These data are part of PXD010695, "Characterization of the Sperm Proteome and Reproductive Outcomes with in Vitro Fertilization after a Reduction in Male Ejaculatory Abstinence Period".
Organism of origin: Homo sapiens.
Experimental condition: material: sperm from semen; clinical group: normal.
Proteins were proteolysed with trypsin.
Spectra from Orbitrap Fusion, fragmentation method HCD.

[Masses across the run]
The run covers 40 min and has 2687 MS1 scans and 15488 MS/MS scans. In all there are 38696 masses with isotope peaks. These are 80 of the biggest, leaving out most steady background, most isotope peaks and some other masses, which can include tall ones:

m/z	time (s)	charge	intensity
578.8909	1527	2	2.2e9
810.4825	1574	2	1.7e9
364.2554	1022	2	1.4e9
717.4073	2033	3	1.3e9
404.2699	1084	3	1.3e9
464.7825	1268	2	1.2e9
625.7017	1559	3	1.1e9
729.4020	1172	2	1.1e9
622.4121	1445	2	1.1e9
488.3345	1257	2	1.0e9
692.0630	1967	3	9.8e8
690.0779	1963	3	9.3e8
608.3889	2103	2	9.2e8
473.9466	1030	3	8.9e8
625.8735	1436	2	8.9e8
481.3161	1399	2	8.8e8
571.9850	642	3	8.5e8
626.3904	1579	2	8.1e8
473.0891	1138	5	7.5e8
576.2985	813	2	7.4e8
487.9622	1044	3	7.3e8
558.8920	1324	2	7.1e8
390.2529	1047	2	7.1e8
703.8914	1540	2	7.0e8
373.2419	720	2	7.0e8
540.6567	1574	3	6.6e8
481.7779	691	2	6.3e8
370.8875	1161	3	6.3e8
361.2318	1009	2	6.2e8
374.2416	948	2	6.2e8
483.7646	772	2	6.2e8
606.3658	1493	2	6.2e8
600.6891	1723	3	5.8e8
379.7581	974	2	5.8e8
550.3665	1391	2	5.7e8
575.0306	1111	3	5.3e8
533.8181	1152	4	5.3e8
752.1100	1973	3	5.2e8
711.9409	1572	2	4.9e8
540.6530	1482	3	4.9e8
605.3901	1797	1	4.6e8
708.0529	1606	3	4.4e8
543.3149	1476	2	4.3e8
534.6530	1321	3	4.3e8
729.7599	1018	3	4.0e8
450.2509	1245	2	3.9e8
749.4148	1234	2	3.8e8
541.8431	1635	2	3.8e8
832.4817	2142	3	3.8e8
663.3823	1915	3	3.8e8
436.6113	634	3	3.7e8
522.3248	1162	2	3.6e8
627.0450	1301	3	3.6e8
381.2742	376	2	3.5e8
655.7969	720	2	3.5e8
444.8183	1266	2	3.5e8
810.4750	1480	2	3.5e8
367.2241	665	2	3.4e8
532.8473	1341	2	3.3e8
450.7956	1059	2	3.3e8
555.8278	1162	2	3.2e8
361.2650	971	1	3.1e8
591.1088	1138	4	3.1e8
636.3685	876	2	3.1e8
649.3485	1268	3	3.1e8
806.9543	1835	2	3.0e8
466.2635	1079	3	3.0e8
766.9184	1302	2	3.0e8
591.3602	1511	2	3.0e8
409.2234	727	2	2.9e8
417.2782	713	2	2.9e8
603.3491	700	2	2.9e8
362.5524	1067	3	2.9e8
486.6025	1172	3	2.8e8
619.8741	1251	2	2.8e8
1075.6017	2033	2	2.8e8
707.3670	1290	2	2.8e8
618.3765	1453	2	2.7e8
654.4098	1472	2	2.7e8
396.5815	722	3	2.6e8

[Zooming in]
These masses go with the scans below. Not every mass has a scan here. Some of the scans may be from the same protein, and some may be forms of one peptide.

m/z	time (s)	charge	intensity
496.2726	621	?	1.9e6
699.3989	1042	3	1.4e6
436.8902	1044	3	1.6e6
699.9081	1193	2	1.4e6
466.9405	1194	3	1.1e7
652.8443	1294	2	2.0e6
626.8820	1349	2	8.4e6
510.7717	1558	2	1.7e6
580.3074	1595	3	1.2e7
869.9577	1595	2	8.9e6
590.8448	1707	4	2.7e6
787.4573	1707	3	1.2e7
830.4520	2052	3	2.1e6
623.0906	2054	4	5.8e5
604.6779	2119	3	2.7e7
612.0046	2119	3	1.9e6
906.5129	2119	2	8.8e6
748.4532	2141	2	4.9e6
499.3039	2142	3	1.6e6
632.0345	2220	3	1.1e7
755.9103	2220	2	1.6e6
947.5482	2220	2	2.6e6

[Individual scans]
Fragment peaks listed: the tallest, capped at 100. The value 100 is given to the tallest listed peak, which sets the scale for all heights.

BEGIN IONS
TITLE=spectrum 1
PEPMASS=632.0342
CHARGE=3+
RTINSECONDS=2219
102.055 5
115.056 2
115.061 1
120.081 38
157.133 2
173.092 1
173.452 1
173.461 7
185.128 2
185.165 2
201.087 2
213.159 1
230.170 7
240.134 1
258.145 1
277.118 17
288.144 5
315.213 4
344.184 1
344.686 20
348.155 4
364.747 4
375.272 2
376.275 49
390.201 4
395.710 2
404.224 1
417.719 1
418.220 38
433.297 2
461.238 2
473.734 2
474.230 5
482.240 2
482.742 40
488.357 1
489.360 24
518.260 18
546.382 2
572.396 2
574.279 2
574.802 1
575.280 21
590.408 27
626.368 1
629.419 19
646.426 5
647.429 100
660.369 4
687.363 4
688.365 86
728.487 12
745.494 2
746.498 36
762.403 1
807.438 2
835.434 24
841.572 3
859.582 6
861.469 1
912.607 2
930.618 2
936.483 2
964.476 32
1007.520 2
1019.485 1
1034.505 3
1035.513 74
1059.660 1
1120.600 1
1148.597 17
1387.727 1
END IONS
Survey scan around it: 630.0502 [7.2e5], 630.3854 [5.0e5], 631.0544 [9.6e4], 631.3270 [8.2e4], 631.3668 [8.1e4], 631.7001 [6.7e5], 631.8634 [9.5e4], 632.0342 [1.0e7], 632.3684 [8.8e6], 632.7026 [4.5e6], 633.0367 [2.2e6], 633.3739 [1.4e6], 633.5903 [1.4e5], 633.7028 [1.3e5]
Interpretation: [TMT6plex]-C[Carbamidomethyl]ANLFEALVGTLK[TMT6plex] (99%)
Fragment matches: 102.055 (Imm-E); 120.081 (Imm-F); 157.133 (internal AL-CO); 173.092 (internal EA-CO); 185.128 (internal AL); 185.165 (internal LV-CO); 201.087 (internal EA); 213.159 (internal LV); 230.170 (whole tag); 240.134 (internal VGT-H2O); 258.145 (internal VGT); 277.118 (internal FE); 315.213 (y4-H2O++); 348.155 (internal FEA); 364.747 (y5-H2O++); 376.275 (y1); 390.201 (b1); 461.238 (b2); 489.360 (y2); 572.396 (y3-H2O); 575.280 (b3); 590.408 (y3); 629.419 (y4-H2O); 647.429 (y4); 660.369 (a4); 688.365 (b4); 728.487 (y5-H2O); 746.498 (y5); 807.438 (a5); 835.434 (b5); 841.572 (y6-H2O); 859.582 (y6); 912.607 (y7-H2O); 930.618 (y7); 936.483 (a6); 964.476 (b6); 1007.520 (a7); 1035.513 (b7); 1059.660 (y8); 1120.600 (a8); 1148.597 (b8); 1387.727 (b11-H2O)

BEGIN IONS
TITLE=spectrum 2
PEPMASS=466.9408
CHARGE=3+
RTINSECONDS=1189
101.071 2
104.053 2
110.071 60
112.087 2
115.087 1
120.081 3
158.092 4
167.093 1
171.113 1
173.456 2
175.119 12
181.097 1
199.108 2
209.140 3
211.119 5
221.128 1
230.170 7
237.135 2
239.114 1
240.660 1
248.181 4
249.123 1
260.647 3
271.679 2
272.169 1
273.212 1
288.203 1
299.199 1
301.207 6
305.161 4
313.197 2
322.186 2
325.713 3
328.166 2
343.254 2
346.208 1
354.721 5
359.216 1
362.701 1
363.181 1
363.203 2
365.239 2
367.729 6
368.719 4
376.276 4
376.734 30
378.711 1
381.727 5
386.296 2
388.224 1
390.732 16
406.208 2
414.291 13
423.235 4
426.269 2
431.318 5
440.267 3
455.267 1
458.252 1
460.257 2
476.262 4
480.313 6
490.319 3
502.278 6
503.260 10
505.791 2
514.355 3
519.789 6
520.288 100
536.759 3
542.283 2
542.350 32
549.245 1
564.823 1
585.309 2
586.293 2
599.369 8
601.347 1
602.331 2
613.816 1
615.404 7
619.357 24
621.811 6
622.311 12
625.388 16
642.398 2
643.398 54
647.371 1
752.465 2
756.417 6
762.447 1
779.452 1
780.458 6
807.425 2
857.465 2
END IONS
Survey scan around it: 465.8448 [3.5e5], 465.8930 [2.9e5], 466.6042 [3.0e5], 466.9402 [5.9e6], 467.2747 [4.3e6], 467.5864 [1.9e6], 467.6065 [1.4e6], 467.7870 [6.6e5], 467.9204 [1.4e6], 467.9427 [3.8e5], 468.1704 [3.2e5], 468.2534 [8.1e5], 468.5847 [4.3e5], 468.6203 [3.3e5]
Interpretation: [TMT6plex]-ALQTHVPTFR (99%)
Fragment matches: 101.071 (Imm-Q); 110.071 (Imm-H); 112.087 (Imm-R-NH3); 120.081 (Imm-F); 158.092 (y1-NH3); 171.113 (internal PT-CO); 175.119 (y1); 181.097 (internal PT-H2O); 199.108 (internal PT); 209.140 (internal HV-CO); 211.119 (internal TH-CO); 221.128 (internal TF-CO); 230.170 (whole tag); 237.135 (internal HV); 239.114 (internal TH); 249.123 (internal TF); 260.647 (y4++); 273.212 (a1); 301.207 (b1); 305.161 (y2-NH3); 322.186 (y2); 378.711 (y6++); 381.727 (b5-H2O++); 386.296 (a2); 390.732 (b5++); 406.208 (y3-NH3); 414.291 (b2); 423.235 (y3); 440.267 (b6++); 502.278 (y4-H2O); 503.260 (y4-NH3); 514.355 (a3); 520.288 (y4); 542.350 (b3); 601.347 (y5-H2O); 602.331 (y5-NH3); 615.404 (a4); 619.357 (y5); 625.388 (b4-H2O); 643.398 (b4); 752.465 (a5); 756.417 (y6); 762.447 (b5-H2O); 780.458 (b5); 857.465 (y7)

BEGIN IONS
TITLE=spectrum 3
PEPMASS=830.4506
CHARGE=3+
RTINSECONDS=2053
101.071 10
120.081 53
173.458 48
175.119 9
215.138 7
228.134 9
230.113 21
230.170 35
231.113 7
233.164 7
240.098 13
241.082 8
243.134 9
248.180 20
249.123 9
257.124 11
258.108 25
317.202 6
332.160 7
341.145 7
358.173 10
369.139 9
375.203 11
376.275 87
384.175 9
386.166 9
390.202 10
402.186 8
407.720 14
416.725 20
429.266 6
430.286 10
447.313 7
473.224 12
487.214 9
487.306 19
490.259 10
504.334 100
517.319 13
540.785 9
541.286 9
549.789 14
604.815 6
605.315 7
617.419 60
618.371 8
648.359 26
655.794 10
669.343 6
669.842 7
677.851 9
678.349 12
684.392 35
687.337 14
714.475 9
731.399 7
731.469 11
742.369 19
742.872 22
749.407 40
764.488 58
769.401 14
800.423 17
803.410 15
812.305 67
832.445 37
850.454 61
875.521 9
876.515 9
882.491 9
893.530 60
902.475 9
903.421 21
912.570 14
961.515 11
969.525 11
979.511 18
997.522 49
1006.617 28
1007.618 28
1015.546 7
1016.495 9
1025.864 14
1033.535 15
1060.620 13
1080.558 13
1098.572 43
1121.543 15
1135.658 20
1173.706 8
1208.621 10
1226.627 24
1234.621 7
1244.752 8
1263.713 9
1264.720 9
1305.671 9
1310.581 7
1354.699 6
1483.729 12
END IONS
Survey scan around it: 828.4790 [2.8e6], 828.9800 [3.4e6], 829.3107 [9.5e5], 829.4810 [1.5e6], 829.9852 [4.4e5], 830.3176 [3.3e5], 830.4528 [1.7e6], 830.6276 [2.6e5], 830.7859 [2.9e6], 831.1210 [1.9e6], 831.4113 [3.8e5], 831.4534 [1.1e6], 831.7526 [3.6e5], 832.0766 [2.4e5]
Interpretation: [TMT6plex]-SISMTTFTQQEIEFLQK[TMT6plex] (99%)
Fragment matches: 101.071 (Imm-Q); 120.081 (Imm-F); 215.138 (internal EI-CO); 230.113 (internal TQ); 230.170 (whole tag); 231.113 (internal TF-H2O); 240.098 (internal QE-H2O); 243.134 (internal EI); 249.123 (internal TF); 257.124 (internal QQ); 258.108 (internal QE); 317.202 (b1); 358.173 (internal TQQ); 376.275 (y1); 386.166 (internal QQE); 390.202 (internal IEF); 430.286 (b2); 487.214 (internal TQQE); 487.306 (y2-NH3); 504.334 (y2); 517.319 (b3); 617.419 (y3); 648.359 (b4); 731.399 (b5-H2O); 749.407 (b5); 764.488 (y4); 832.445 (b6-H2O); 850.454 (b6); 875.521 (y5-H2O); 893.530 (y5); 969.525 (a7); 979.511 (b7-H2O); 997.522 (b7); 1006.617 (y6); 1007.618 (y6 isotope); 1080.558 (b8-H2O); 1098.572 (b8); 1135.658 (y7); 1208.621 (b9-H2O); 1226.627 (b9); 1263.713 (y8); 1264.720 (y8 isotope); 1354.699 (b10); 1483.729 (b11)

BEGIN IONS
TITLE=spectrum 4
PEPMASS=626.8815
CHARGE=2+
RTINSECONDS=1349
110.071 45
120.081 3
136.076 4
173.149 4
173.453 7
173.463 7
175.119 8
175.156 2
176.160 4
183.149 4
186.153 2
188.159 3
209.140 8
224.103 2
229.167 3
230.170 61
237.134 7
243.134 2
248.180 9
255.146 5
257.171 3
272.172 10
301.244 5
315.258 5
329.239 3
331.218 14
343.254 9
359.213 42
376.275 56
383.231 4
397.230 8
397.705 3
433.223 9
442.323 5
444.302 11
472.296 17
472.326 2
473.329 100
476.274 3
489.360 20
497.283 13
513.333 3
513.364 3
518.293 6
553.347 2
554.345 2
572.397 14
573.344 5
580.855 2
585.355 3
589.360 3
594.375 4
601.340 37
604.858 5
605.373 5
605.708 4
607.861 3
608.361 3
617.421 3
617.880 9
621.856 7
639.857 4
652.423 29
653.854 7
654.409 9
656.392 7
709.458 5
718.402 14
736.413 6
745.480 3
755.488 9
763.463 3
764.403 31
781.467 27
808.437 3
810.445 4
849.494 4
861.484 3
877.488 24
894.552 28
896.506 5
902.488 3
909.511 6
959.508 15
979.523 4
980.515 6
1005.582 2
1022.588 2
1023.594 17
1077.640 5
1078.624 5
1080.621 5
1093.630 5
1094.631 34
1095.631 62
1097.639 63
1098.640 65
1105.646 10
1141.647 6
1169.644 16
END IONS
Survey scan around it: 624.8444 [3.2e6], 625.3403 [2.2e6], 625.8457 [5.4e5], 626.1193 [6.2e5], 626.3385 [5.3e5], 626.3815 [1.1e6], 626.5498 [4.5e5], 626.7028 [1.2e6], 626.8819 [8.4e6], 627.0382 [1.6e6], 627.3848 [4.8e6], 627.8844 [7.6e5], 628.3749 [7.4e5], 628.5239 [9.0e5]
Interpretation: none found

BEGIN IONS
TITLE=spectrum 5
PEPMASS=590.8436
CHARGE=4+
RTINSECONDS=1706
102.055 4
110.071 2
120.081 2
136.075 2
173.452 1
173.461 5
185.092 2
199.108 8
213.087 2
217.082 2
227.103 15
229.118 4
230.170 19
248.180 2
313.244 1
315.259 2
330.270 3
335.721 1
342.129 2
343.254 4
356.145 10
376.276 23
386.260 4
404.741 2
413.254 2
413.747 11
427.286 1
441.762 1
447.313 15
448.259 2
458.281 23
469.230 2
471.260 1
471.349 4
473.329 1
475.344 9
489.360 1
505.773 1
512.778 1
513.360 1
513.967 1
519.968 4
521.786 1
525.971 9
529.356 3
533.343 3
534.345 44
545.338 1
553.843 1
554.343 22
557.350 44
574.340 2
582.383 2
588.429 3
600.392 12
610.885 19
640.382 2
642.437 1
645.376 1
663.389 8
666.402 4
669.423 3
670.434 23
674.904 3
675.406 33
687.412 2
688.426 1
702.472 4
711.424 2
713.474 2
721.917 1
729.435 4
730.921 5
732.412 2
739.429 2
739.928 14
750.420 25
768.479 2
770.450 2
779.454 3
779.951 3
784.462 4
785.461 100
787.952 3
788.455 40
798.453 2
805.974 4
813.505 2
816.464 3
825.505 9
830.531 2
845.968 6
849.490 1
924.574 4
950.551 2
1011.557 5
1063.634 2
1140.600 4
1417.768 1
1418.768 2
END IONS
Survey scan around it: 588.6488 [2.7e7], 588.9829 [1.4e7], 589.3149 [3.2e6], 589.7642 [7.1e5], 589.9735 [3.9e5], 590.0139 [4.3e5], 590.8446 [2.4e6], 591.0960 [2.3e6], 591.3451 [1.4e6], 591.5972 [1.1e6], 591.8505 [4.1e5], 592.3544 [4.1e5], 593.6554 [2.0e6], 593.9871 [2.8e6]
Interpretation: [TMT6plex]-IDVLDPEELK[TMT6plex]SESAK[TMT6plex] (99%)
Fragment matches: 102.055 (Imm-E); 185.092 (internal DP-CO); 199.108 (internal PE-CO); 213.087 (internal DP); 217.082 (internal SE); 227.103 (internal PE); 229.118 (internal LD); 230.170 (whole tag); 315.259 (a1); 342.129 (internal DPE); 343.254 (b1); 356.145 (internal PEE); 376.276 (y1); 447.313 (y2); 458.281 (b2); 469.230 (internal PEEL); 471.349 (internal LK[TMT6plex]); 525.971 (y10+++); 529.356 (a3); 534.345 (y3); 545.338 (y6-H2O++); 554.343 (y6++); 557.350 (b3); 574.340 (internal K[TMT6plex]SE); 582.383 (internal ELK[TMT6plex]-H2O); 600.392 (internal ELK[TMT6plex]); 610.885 (y7++); 642.437 (a4); 645.376 (y4-H2O); 663.389 (y4); 666.402 (y8-H2O++); 670.434 (b4); 675.406 (y8++); 729.435 (internal EELK[TMT6plex]); 730.921 (y9-H2O++); 732.412 (y5-H2O); 739.928 (y9++); 750.420 (y5); 779.454 (y10-H2O++); 779.951 (y10-H2O++ isotope); 785.461 (b5); 788.455 (y10++); 805.974 (b10++); 845.968 (y11++); 849.490 (b11++); 1011.557 (b7); 1140.600 (b8)

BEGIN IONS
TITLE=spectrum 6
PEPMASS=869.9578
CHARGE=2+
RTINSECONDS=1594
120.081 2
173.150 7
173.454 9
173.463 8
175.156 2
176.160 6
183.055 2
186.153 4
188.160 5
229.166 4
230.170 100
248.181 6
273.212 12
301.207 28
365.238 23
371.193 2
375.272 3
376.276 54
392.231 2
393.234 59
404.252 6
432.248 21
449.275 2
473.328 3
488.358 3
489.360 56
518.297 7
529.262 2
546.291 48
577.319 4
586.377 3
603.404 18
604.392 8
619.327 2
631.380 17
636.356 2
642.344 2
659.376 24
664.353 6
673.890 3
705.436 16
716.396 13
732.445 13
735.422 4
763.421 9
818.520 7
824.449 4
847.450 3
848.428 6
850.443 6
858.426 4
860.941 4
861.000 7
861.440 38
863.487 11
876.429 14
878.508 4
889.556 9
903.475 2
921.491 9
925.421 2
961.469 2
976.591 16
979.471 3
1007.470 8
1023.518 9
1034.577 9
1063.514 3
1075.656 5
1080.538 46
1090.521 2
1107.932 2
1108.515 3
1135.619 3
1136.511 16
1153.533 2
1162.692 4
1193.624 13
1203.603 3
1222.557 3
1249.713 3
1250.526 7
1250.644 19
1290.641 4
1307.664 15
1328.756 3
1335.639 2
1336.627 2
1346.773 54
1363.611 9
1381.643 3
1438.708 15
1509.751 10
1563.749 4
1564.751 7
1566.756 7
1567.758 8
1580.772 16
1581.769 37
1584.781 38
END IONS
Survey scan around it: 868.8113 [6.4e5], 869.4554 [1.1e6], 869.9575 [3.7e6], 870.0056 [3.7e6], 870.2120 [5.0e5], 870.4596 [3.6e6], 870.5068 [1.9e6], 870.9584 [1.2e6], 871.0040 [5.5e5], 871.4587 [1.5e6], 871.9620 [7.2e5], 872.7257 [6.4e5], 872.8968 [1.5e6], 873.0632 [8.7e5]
Interpretation: [TMT6plex]-AMNIGC[Carbamidomethyl]MENLK[TMT6plex] (99%)
Fragment matches: 230.170 (whole tag); 273.212 (a1); 301.207 (b1); 376.276 (y1); 404.252 (a2); 432.248 (b2); 489.360 (y2); 518.297 (a3); 529.262 (b3-NH3); 546.291 (b3); 586.377 (y3-NH3); 603.404 (y3); 631.380 (a4); 642.344 (b4-NH3); 659.376 (b4); 716.396 (b5); 732.445 (y4); 848.428 (a6); 861.440 (parent-NH3++); 863.487 (y5); 876.429 (b6); 979.471 (a7); 1007.470 (b7); 1023.518 (y6); 1063.514 (y7-NH3); 1080.538 (y7); 1108.515 (a8); 1136.511 (b8); 1193.624 (y8); 1290.641 (y9-NH3); 1307.664 (y9); 1438.708 (y10)
Looks chimeric with: [TMT6plex]-YPSSVSAITDIK[TMT6plex] [z=2] - 577.319 (b3); 664.353 (b4); 705.436 (y4); 763.421 (b5); 818.520 (y5); 889.556 (y6); 921.491 (b7); 976.591 (y7); 1034.577 (b8); 1075.656 (y8); 1135.619 (b9); 1162.692 (y9); 1249.713 (y10); 1250.644 (b10); 1346.773 (y11)

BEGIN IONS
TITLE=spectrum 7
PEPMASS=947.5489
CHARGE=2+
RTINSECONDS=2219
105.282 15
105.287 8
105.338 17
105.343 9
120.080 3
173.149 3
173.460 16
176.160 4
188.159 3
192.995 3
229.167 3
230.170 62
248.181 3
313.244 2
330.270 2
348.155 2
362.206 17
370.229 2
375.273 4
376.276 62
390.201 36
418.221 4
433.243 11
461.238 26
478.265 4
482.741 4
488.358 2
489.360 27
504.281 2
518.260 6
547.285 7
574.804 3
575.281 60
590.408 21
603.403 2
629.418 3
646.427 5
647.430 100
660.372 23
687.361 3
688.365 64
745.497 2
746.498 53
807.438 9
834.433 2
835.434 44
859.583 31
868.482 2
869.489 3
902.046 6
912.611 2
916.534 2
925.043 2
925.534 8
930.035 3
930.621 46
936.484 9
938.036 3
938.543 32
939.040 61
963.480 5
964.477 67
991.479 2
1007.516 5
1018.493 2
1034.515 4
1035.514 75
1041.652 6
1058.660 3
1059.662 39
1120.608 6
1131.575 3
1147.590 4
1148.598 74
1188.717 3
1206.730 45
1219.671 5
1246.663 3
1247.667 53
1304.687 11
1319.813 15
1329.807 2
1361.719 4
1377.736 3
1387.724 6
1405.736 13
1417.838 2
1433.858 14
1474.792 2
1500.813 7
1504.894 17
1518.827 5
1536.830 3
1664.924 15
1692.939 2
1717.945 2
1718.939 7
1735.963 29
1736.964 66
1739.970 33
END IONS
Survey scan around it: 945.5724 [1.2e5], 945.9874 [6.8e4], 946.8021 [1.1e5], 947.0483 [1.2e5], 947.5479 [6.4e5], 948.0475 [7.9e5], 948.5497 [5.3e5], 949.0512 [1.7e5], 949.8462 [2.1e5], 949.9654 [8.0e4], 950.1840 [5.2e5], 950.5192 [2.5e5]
The same neutral mass as scan 1, at another charge and at about the same time. Shared peaks include that scan's y1, y2, y3, y4, y5, y6, y7 and y8.
Interpretation: [TMT6plex]-C[Carbamidomethyl]ANLFEALVGTLK[TMT6plex] (99%)
Fragment matches: 120.080 (Imm-F); 230.170 (whole tag); 348.155 (internal FEA); 362.206 (a1); 376.276 (y1); 390.201 (b1); 433.243 (a2); 461.238 (b2); 489.360 (y2); 547.285 (a3); 575.281 (b3); 590.408 (y3); 629.418 (y4-H2O); 647.430 (y4); 660.372 (a4); 688.365 (b4); 746.498 (y5); 807.438 (a5); 835.434 (b5); 859.583 (y6); 912.611 (y7-H2O); 930.621 (y7); 936.484 (a6); 938.543 (parent-H2O++); 939.040 (parent-NH3++); 964.477 (b6); 1007.516 (a7); 1018.493 (b7-NH3); 1035.514 (b7); 1041.652 (y8-H2O); 1059.662 (y8); 1120.608 (a8); 1131.575 (b8-NH3); 1148.598 (b8); 1188.717 (y9-H2O); 1206.730 (y9); 1219.671 (a9); 1247.667 (b9); 1304.687 (b10); 1319.813 (y10); 1377.736 (a11); 1387.724 (b11-H2O); 1405.736 (b11); 1433.858 (y11); 1500.813 (b12-H2O); 1504.894 (y12); 1518.827 (b12)

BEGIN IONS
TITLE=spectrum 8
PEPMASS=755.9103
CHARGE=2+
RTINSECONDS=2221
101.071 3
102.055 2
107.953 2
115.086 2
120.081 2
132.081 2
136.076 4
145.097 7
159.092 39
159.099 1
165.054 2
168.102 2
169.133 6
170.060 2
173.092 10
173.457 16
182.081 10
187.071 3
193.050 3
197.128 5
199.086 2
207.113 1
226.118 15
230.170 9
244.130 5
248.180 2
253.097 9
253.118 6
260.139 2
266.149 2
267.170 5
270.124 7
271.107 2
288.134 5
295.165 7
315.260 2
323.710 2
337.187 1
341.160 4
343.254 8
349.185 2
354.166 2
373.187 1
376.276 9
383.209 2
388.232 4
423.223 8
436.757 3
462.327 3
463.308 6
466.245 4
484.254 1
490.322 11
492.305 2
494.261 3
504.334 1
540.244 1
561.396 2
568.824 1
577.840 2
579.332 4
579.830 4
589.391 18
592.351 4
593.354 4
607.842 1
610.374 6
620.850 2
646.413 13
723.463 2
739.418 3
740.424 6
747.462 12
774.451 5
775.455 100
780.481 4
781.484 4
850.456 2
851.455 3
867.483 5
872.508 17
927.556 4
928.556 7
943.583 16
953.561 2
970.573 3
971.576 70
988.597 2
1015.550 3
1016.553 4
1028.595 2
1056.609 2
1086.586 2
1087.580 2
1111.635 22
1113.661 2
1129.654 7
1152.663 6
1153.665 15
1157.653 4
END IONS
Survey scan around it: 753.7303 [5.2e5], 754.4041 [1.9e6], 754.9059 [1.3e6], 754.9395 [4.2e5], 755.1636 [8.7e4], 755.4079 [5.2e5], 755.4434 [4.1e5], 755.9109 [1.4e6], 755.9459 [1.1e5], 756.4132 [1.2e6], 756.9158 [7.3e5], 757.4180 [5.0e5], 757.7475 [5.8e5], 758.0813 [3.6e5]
Interpretation: [TMT6plex]-LFVGEPVWTAY (99%)
Fragment matches: 102.055 (Imm-E); 120.081 (Imm-F); 136.076 (Imm-Y); 145.097 (internal TA-CO); 159.092 (Imm-W); 169.133 (internal PV-CO); 173.092 (internal TA); 182.081 (y1); 187.071 (internal GE); 197.128 (internal PV); 230.170 (whole tag); 253.118 (y2); 260.139 (internal WT-CO); 270.124 (internal WT-H2O); 288.134 (internal WT); 315.260 (a1); 343.254 (b1); 354.166 (y3); 383.209 (internal PVW); 462.327 (a2); 484.254 (internal PVWT); 490.322 (b2); 540.244 (y4); 561.396 (a3); 589.391 (b3); 646.413 (b4); 747.462 (a5); 775.455 (b5); 872.508 (b6); 943.583 (a7); 953.561 (b7-H2O); 971.576 (b7); 1129.654 (a8); 1157.653 (b8)

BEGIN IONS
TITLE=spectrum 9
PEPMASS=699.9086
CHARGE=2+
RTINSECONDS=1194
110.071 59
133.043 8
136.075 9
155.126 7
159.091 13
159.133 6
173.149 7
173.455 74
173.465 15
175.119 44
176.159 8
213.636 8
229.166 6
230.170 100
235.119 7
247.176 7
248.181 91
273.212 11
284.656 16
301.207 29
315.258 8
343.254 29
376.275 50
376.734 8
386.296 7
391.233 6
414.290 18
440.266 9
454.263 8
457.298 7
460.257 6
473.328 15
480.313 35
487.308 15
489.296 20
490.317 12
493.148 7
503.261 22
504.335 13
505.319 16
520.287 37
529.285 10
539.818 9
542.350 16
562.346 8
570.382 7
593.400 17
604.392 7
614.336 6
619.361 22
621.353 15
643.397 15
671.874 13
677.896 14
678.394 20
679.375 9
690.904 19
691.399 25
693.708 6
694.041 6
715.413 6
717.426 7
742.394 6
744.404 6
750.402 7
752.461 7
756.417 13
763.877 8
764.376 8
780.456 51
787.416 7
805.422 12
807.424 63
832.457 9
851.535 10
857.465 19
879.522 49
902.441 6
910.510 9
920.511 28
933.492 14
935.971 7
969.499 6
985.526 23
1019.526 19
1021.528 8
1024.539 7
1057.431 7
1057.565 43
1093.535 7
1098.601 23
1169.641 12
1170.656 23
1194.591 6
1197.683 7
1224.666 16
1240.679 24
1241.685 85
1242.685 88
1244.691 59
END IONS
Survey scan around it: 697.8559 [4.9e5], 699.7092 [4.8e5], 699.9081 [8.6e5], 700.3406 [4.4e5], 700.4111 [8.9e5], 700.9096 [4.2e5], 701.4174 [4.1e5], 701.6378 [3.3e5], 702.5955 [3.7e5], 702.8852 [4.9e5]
Same neutral mass as scan 2, at another charge and at about the same time. Shared peaks include that scan's b4, b5, b6++, y1, y4, y5, y6 and y7.
Interpretation: [TMT6plex]-ALQTHVPTFR (99%)
Fragment matches: 110.071 (Imm-H); 175.119 (y1); 230.170 (whole tag); 273.212 (a1); 301.207 (b1); 386.296 (a2); 414.290 (b2); 440.266 (b6++); 503.261 (y4-NH3); 520.287 (y4); 542.350 (b3); 619.361 (y5); 643.397 (b4); 690.904 (parent-H2O++); 691.399 (parent-NH3++); 752.461 (a5); 756.417 (y6); 780.456 (b5); 851.535 (a6); 857.465 (y7); 879.522 (b6); 985.526 (y8); 1098.601 (y9)

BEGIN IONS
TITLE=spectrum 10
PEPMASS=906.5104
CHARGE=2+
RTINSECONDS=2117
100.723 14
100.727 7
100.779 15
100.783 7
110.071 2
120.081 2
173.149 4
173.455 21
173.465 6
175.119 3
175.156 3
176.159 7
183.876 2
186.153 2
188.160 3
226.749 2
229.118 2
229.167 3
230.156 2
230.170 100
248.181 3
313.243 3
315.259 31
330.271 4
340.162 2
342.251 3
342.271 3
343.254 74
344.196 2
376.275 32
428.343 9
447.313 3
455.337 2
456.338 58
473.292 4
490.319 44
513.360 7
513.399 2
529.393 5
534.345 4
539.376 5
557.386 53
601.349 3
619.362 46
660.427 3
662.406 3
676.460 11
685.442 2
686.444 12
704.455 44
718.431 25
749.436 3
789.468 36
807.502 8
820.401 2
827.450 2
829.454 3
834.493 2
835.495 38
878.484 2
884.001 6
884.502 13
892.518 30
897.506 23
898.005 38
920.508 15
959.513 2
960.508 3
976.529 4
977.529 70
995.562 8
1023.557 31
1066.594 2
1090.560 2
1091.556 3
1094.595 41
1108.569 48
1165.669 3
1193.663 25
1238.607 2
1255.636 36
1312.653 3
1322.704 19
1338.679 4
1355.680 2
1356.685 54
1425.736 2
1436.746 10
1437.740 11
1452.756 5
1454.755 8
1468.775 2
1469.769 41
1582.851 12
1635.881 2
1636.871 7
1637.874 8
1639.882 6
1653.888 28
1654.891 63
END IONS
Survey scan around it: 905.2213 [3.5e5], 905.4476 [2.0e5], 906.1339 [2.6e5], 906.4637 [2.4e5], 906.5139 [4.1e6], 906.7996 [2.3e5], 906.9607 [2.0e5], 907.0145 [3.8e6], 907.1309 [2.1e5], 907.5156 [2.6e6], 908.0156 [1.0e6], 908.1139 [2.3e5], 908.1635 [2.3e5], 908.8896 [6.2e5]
Interpretation: [TMT6plex]-LLTFMGMAVENK[TMT6plex] (99%)
Fragment matches: 120.081 (Imm-F); 229.118 (internal VE); 230.170 (whole tag); 315.259 (a1); 343.254 (b1); 376.275 (y1); 428.343 (a2); 456.338 (b2); 473.292 (y2-NH3); 490.319 (y2); 529.393 (a3); 539.376 (b3-H2O); 557.386 (b3); 601.349 (y3-H2O); 619.362 (y3); 676.460 (a4); 686.444 (b4-H2O); 704.455 (b4); 718.431 (y4); 789.468 (y5); 807.502 (a5); 835.495 (b5); 892.518 (b6); 897.506 (parent-H2O++); 898.005 (parent-NH3++); 920.508 (y6); 959.513 (y7-H2O); 960.508 (y7-NH3); 977.529 (y7); 995.562 (a7); 1023.557 (b7); 1066.594 (a8); 1090.560 (y8-H2O); 1091.556 (y8-H2O isotope); 1094.595 (b8); 1108.569 (y8); 1165.669 (a9); 1193.663 (b9); 1238.607 (y9-NH3); 1255.636 (y9); 1322.704 (b10); 1338.679 (y10-H2O); 1356.685 (y10); 1436.746 (b11); 1437.740 (b11 isotope); 1469.769 (y11)

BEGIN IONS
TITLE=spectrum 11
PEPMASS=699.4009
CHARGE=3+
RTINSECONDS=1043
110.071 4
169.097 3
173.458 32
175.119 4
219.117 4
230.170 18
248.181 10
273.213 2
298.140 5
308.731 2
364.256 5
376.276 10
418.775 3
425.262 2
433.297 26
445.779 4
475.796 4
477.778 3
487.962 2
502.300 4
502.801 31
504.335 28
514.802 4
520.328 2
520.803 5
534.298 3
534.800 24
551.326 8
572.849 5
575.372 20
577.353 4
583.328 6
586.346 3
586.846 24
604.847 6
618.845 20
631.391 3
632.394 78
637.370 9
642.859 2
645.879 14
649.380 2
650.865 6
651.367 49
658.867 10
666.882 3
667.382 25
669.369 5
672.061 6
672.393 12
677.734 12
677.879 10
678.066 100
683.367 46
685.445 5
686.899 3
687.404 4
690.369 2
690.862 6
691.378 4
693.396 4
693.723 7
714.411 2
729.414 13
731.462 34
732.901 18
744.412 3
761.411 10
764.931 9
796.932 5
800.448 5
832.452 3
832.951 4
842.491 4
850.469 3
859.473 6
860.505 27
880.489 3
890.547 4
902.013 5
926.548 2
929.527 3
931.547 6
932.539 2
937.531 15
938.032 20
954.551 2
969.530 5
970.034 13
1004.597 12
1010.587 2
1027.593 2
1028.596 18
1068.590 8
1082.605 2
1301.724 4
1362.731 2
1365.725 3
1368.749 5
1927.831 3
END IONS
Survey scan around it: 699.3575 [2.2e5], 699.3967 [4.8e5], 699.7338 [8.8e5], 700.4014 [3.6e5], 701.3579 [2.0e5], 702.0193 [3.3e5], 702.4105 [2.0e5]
Interpretation: [TMT6plex]-M[Oxidation]K[TMT6plex]GYNPAEVGAAGK[TMT6plex] (99%)
Fragment matches: 169.097 (internal PA); 230.170 (whole tag); 298.140 (internal PAE); 376.276 (y1); 433.297 (y2); 477.778 (b4++); 504.335 (y3); 514.802 (y9++); 534.800 (b5++); 575.372 (y4); 583.328 (b6++); 618.845 (b7++); 632.394 (y5); 678.066 (parent-CH4SO+++); 683.367 (b8++); 693.396 (parent-H2O+++); 693.723 (parent-NH3+++); 731.462 (y6); 732.901 (b9++); 761.411 (b10++); 796.932 (b11++); 832.452 (b12++); 832.951 (b12++ isotope); 842.491 (y7-H2O); 860.505 (y7); 890.547 (b4-CH4SO); 931.547 (y8); 937.531 (b4-NH3); 954.551 (b4); 1004.597 (b5-CH4SO); 1010.587 (y9-H2O); 1028.596 (y9); 1068.590 (b5); 1301.724 (b8-CH4SO); 1362.731 (y12); 1365.725 (b8)

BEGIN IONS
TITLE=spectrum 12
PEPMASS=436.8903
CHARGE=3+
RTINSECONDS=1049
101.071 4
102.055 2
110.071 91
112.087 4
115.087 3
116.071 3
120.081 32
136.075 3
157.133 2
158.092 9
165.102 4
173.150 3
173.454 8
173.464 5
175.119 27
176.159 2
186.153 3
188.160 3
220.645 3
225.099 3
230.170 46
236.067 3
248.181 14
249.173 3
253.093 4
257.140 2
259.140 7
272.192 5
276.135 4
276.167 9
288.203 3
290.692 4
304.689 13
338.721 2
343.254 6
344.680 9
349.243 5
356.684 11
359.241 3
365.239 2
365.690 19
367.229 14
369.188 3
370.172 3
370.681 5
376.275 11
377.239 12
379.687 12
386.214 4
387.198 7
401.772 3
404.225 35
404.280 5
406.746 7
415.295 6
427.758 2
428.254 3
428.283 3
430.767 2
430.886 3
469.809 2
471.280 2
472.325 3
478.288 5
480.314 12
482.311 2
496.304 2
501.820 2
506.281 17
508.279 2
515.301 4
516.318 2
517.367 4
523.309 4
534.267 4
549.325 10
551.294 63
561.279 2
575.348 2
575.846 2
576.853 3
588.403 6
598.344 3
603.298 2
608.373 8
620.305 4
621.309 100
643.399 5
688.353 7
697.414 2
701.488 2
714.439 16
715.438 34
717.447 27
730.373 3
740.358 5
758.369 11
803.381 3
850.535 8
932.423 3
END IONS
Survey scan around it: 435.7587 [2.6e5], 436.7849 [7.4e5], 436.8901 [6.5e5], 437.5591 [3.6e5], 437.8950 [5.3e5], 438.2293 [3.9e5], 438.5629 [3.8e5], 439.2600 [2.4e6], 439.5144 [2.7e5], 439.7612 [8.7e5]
Interpretation: [TMT6plex]-FEN[Deamidated]HFQTR (99%)
Fragment matches: 101.071 (Imm-Q); 102.055 (Imm-E); 110.071 (Imm-H); 112.087 (Imm-R-NH3); 120.081 (Imm-F); 158.092 (y1-NH3); 175.119 (y1); 225.099 (internal N[Deamidated]H-CO); 230.170 (whole tag); 253.093 (internal N[Deamidated]H); 259.140 (y2-NH3); 276.135 (internal FQ); 276.167 (y2); 344.680 (y5++); 349.243 (a1); 370.681 (b4-H2O++); 377.239 (b1); 379.687 (b4++); 386.214 (y3-H2O); 387.198 (y3-NH3); 404.225 (y3); 430.886 (parent-H2O+++); 478.288 (a2); 506.281 (b2); 534.267 (y4-NH3); 551.294 (y4); 603.298 (b3-H2O); 621.309 (b3); 688.353 (y5); 730.373 (a4); 740.358 (b4-H2O); 758.369 (b4); 803.381 (y6); 932.423 (y7)

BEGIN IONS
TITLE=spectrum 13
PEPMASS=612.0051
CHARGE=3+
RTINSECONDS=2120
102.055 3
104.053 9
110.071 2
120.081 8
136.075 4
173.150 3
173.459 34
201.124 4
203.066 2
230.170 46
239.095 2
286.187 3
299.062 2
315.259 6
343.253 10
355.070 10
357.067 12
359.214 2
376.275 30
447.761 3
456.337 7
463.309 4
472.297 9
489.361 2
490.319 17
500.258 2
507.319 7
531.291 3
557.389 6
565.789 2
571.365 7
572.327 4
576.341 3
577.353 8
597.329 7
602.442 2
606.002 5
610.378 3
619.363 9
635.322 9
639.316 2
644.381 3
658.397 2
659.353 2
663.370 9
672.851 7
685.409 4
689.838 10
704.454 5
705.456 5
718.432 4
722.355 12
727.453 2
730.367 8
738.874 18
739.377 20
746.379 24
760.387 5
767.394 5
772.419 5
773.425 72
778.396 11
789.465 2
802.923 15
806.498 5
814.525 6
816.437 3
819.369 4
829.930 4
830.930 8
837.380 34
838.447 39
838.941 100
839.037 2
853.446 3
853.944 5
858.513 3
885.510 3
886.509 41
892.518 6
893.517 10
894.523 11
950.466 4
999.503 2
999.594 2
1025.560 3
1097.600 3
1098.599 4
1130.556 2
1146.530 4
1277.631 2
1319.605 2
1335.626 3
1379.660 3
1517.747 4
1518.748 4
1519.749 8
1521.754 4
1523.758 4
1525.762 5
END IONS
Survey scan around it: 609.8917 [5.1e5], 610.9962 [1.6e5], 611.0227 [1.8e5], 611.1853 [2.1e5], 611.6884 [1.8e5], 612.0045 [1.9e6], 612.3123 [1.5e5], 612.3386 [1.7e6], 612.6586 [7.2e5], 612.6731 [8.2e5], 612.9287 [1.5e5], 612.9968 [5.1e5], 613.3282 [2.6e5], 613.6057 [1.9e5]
Interpretation: unassigned

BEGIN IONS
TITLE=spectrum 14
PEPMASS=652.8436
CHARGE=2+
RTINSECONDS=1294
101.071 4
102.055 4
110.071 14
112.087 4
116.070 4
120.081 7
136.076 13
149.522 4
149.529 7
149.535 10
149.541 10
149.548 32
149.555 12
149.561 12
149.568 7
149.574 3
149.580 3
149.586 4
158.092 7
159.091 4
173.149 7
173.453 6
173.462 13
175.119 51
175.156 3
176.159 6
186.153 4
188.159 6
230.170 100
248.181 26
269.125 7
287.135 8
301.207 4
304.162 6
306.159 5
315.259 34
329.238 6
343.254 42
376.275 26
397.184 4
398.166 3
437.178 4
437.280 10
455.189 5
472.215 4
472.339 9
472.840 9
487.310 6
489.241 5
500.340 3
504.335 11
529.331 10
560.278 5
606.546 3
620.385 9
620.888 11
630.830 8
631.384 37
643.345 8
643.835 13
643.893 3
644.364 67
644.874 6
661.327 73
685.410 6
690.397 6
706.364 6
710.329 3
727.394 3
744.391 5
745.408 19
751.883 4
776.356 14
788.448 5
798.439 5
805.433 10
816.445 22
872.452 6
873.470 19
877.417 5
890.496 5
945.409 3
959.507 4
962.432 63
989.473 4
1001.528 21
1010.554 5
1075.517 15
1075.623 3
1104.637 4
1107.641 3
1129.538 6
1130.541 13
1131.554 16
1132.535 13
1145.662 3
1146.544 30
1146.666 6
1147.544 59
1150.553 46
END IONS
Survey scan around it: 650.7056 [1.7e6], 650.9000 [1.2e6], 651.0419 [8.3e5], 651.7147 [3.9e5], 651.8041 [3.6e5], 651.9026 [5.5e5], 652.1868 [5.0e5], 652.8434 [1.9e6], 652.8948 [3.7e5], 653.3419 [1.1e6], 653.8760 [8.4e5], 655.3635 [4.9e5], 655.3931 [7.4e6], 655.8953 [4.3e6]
Interpretation: [TMT6plex]-LWDTAGQER (50%); else [TMT6plex]-IWDTAGQER (50%)
Leucine and isoleucine cannot be told apart here.
Fragment matches for the first candidate: 101.071 (Imm-Q); 102.055 (Imm-E); 112.087 (Imm-R-NH3); 158.092 (y1-NH3); 159.091 (Imm-W); 175.119 (y1); 230.170 (whole tag); 287.135 (y2-NH3); 304.162 (y2); 315.259 (a1); 343.254 (b1); 472.215 (y4-NH3); 489.241 (y4); 529.331 (b2); 560.278 (y5); 643.835 (parent-H2O++); 644.364 (b3); 661.327 (y6); 727.394 (b4-H2O); 745.408 (b4); 776.356 (y7); 788.448 (a5); 798.439 (b5-H2O); 816.445 (b5); 873.470 (b6); 945.409 (y8-NH3); 962.432 (y8); 1001.528 (b7)

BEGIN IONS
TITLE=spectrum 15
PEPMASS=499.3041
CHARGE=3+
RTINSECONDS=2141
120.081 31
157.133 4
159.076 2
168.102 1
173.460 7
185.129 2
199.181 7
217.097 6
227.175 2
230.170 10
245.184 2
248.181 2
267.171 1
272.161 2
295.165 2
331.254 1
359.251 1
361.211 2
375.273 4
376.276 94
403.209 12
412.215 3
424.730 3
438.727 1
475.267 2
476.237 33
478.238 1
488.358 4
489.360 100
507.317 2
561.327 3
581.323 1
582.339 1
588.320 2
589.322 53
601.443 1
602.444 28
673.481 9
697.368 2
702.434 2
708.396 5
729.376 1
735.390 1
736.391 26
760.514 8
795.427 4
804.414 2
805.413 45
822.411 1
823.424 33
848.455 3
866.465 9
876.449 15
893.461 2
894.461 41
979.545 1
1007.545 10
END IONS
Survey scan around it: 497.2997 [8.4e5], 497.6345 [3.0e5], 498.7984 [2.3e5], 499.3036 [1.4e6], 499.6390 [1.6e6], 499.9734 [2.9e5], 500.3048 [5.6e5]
Interpretation: [TMT6plex]-MDLFSALIK[TMT6plex] (99%)
Fragment matches: 120.081 (Imm-F); 157.133 (internal AL-CO); 159.076 (internal SA); 185.129 (internal AL); 199.181 (internal LI-CO); 227.175 (internal LI); 230.170 (whole tag); 245.184 (y2++); 272.161 (internal SAL); 359.251 (y1-NH3); 361.211 (b1); 376.276 (y1); 476.237 (b2); 489.360 (y2); 561.327 (a3); 589.322 (b3); 602.444 (y3); 673.481 (y4); 708.396 (a4); 736.391 (b4); 760.514 (y5); 795.427 (a5); 805.413 (b5-H2O); 823.424 (b5); 866.465 (a6); 876.449 (b6-H2O); 894.461 (b6); 979.545 (a7); 1007.545 (b7)

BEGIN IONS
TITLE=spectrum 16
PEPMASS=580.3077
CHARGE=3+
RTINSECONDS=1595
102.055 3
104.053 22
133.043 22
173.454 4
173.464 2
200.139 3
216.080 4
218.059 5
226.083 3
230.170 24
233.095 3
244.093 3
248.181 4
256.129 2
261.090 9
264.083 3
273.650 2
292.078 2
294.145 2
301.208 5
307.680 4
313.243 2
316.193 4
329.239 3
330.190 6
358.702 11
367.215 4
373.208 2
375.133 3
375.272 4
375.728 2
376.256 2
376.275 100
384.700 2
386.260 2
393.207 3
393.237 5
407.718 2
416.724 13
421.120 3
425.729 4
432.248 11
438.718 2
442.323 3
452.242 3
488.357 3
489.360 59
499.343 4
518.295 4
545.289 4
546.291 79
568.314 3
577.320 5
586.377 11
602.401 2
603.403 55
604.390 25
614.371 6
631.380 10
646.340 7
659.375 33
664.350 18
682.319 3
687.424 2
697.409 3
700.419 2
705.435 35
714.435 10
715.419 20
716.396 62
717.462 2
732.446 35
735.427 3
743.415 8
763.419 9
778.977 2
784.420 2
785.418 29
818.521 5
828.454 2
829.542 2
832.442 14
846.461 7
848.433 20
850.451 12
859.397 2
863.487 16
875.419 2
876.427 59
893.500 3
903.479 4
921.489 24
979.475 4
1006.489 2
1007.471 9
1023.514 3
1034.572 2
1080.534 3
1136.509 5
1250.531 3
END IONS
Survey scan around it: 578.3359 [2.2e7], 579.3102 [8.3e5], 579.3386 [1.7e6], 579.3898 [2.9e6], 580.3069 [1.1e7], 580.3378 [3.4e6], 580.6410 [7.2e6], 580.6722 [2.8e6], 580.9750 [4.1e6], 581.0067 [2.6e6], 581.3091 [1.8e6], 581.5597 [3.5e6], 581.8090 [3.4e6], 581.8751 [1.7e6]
Same neutral mass as scan 6, in a different charge state and at about the same time. Shared peaks include scan 6's b8, y1, y2, y3, y4, y5, y6 and y7.
Interpretation: [TMT6plex]-AMNIGC[Carbamidomethyl]MENLK[TMT6plex] (99%)
Fragment matches: 102.055 (Imm-E); 104.053 (Imm-M); 133.043 (Imm-C(cam)); 218.059 (internal GC[Carbamidomethyl]); 226.083 (internal EN-H2O); 230.170 (whole tag); 233.095 (internal ME-CO); 244.093 (internal EN); 261.090 (internal ME); 264.083 (internal C[Carbamidomethyl]M-CO); 292.078 (internal C[Carbamidomethyl]M); 301.208 (b1); 375.133 (internal MEN); 376.275 (y1); 421.120 (internal C[Carbamidomethyl]ME); 432.248 (b2); 489.360 (y2); 518.295 (a3); 546.291 (b3); 586.377 (y3-NH3); 603.403 (y3); 631.380 (a4); 659.375 (b4); 714.435 (y4-H2O); 715.419 (y4-NH3); 716.396 (b5); 732.446 (y4); 846.461 (y5-NH3); 848.433 (a6); 859.397 (b6-NH3); 863.487 (y5); 876.427 (b6); 979.475 (a7); 1006.489 (y6-NH3); 1007.471 (b7); 1023.514 (y6); 1080.534 (y7); 1136.509 (b8)

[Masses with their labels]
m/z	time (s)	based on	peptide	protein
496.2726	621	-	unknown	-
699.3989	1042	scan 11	[TMT6plex]-M[Oxidation]K[TMT6plex]GYNPAEVGAAGK[TMT6plex]	EIF2B5
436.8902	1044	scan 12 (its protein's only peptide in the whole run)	[TMT6plex]-FEN[Deamidated]HFQTR	DNAJB9 (rests on one peptide)
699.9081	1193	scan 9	[TMT6plex]-ALQTHVPTFR	RSPH14
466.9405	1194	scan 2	[TMT6plex]-ALQTHVPTFR	RSPH14
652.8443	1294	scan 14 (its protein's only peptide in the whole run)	[TMT6plex]-LWDTAGQER (I or L uncertain)	RAB1A (or a close relative) (rests on one peptide)
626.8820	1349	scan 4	unknown	-
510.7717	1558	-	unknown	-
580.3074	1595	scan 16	[TMT6plex]-AMNIGC[Carbamidomethyl]MENLK[TMT6plex]	RSPH14
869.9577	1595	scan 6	[TMT6plex]-AMNIGC[Carbamidomethyl]MENLK[TMT6plex]	RSPH14
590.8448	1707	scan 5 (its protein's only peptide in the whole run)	[TMT6plex]-IDVLDPEELK[TMT6plex]SESAK[TMT6plex]	PBDC1 (rests on one peptide)
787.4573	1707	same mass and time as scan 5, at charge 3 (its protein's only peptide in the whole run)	[TMT6plex]-IDVLDPEELK[TMT6plex]SESAK[TMT6plex]	PBDC1 (rests on one peptide)
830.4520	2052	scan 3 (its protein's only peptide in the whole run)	[TMT6plex]-SISMTTFTQQEIEFLQK[TMT6plex]	AGFG1 (rests on one peptide)
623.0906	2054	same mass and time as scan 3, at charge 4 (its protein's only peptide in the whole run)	[TMT6plex]-SISMTTFTQQEIEFLQK[TMT6plex]	AGFG1 (rests on one peptide)
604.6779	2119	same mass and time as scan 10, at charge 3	[TMT6plex]-LLTFMGMAVENK[TMT6plex]	EIF3M
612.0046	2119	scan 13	unknown	-
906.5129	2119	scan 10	[TMT6plex]-LLTFMGMAVENK[TMT6plex]	EIF3M
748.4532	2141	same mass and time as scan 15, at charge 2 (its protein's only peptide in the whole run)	[TMT6plex]-MDLFSALIK[TMT6plex]	UBE2O (rests on one peptide)
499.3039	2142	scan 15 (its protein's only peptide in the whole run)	[TMT6plex]-MDLFSALIK[TMT6plex]	UBE2O (rests on one peptide)
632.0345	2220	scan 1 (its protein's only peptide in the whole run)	[TMT6plex]-C[Carbamidomethyl]ANLFEALVGTLK[TMT6plex]	ABRACL (rests on one peptide)
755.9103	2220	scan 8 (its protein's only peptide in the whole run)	[TMT6plex]-LFVGEPVWTAY	ADI1 (rests on one peptide)
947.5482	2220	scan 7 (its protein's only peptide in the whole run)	[TMT6plex]-C[Carbamidomethyl]ANLFEALVGTLK[TMT6plex]	ABRACL (rests on one peptide)

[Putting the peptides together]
- Scans 2, 6, 9 and 16: 2 peptides of Radial spoke head 14 homolog (RSPH14, Q9UHP6). These scans cover residues 63-73 and 308-317 of its 348 residues.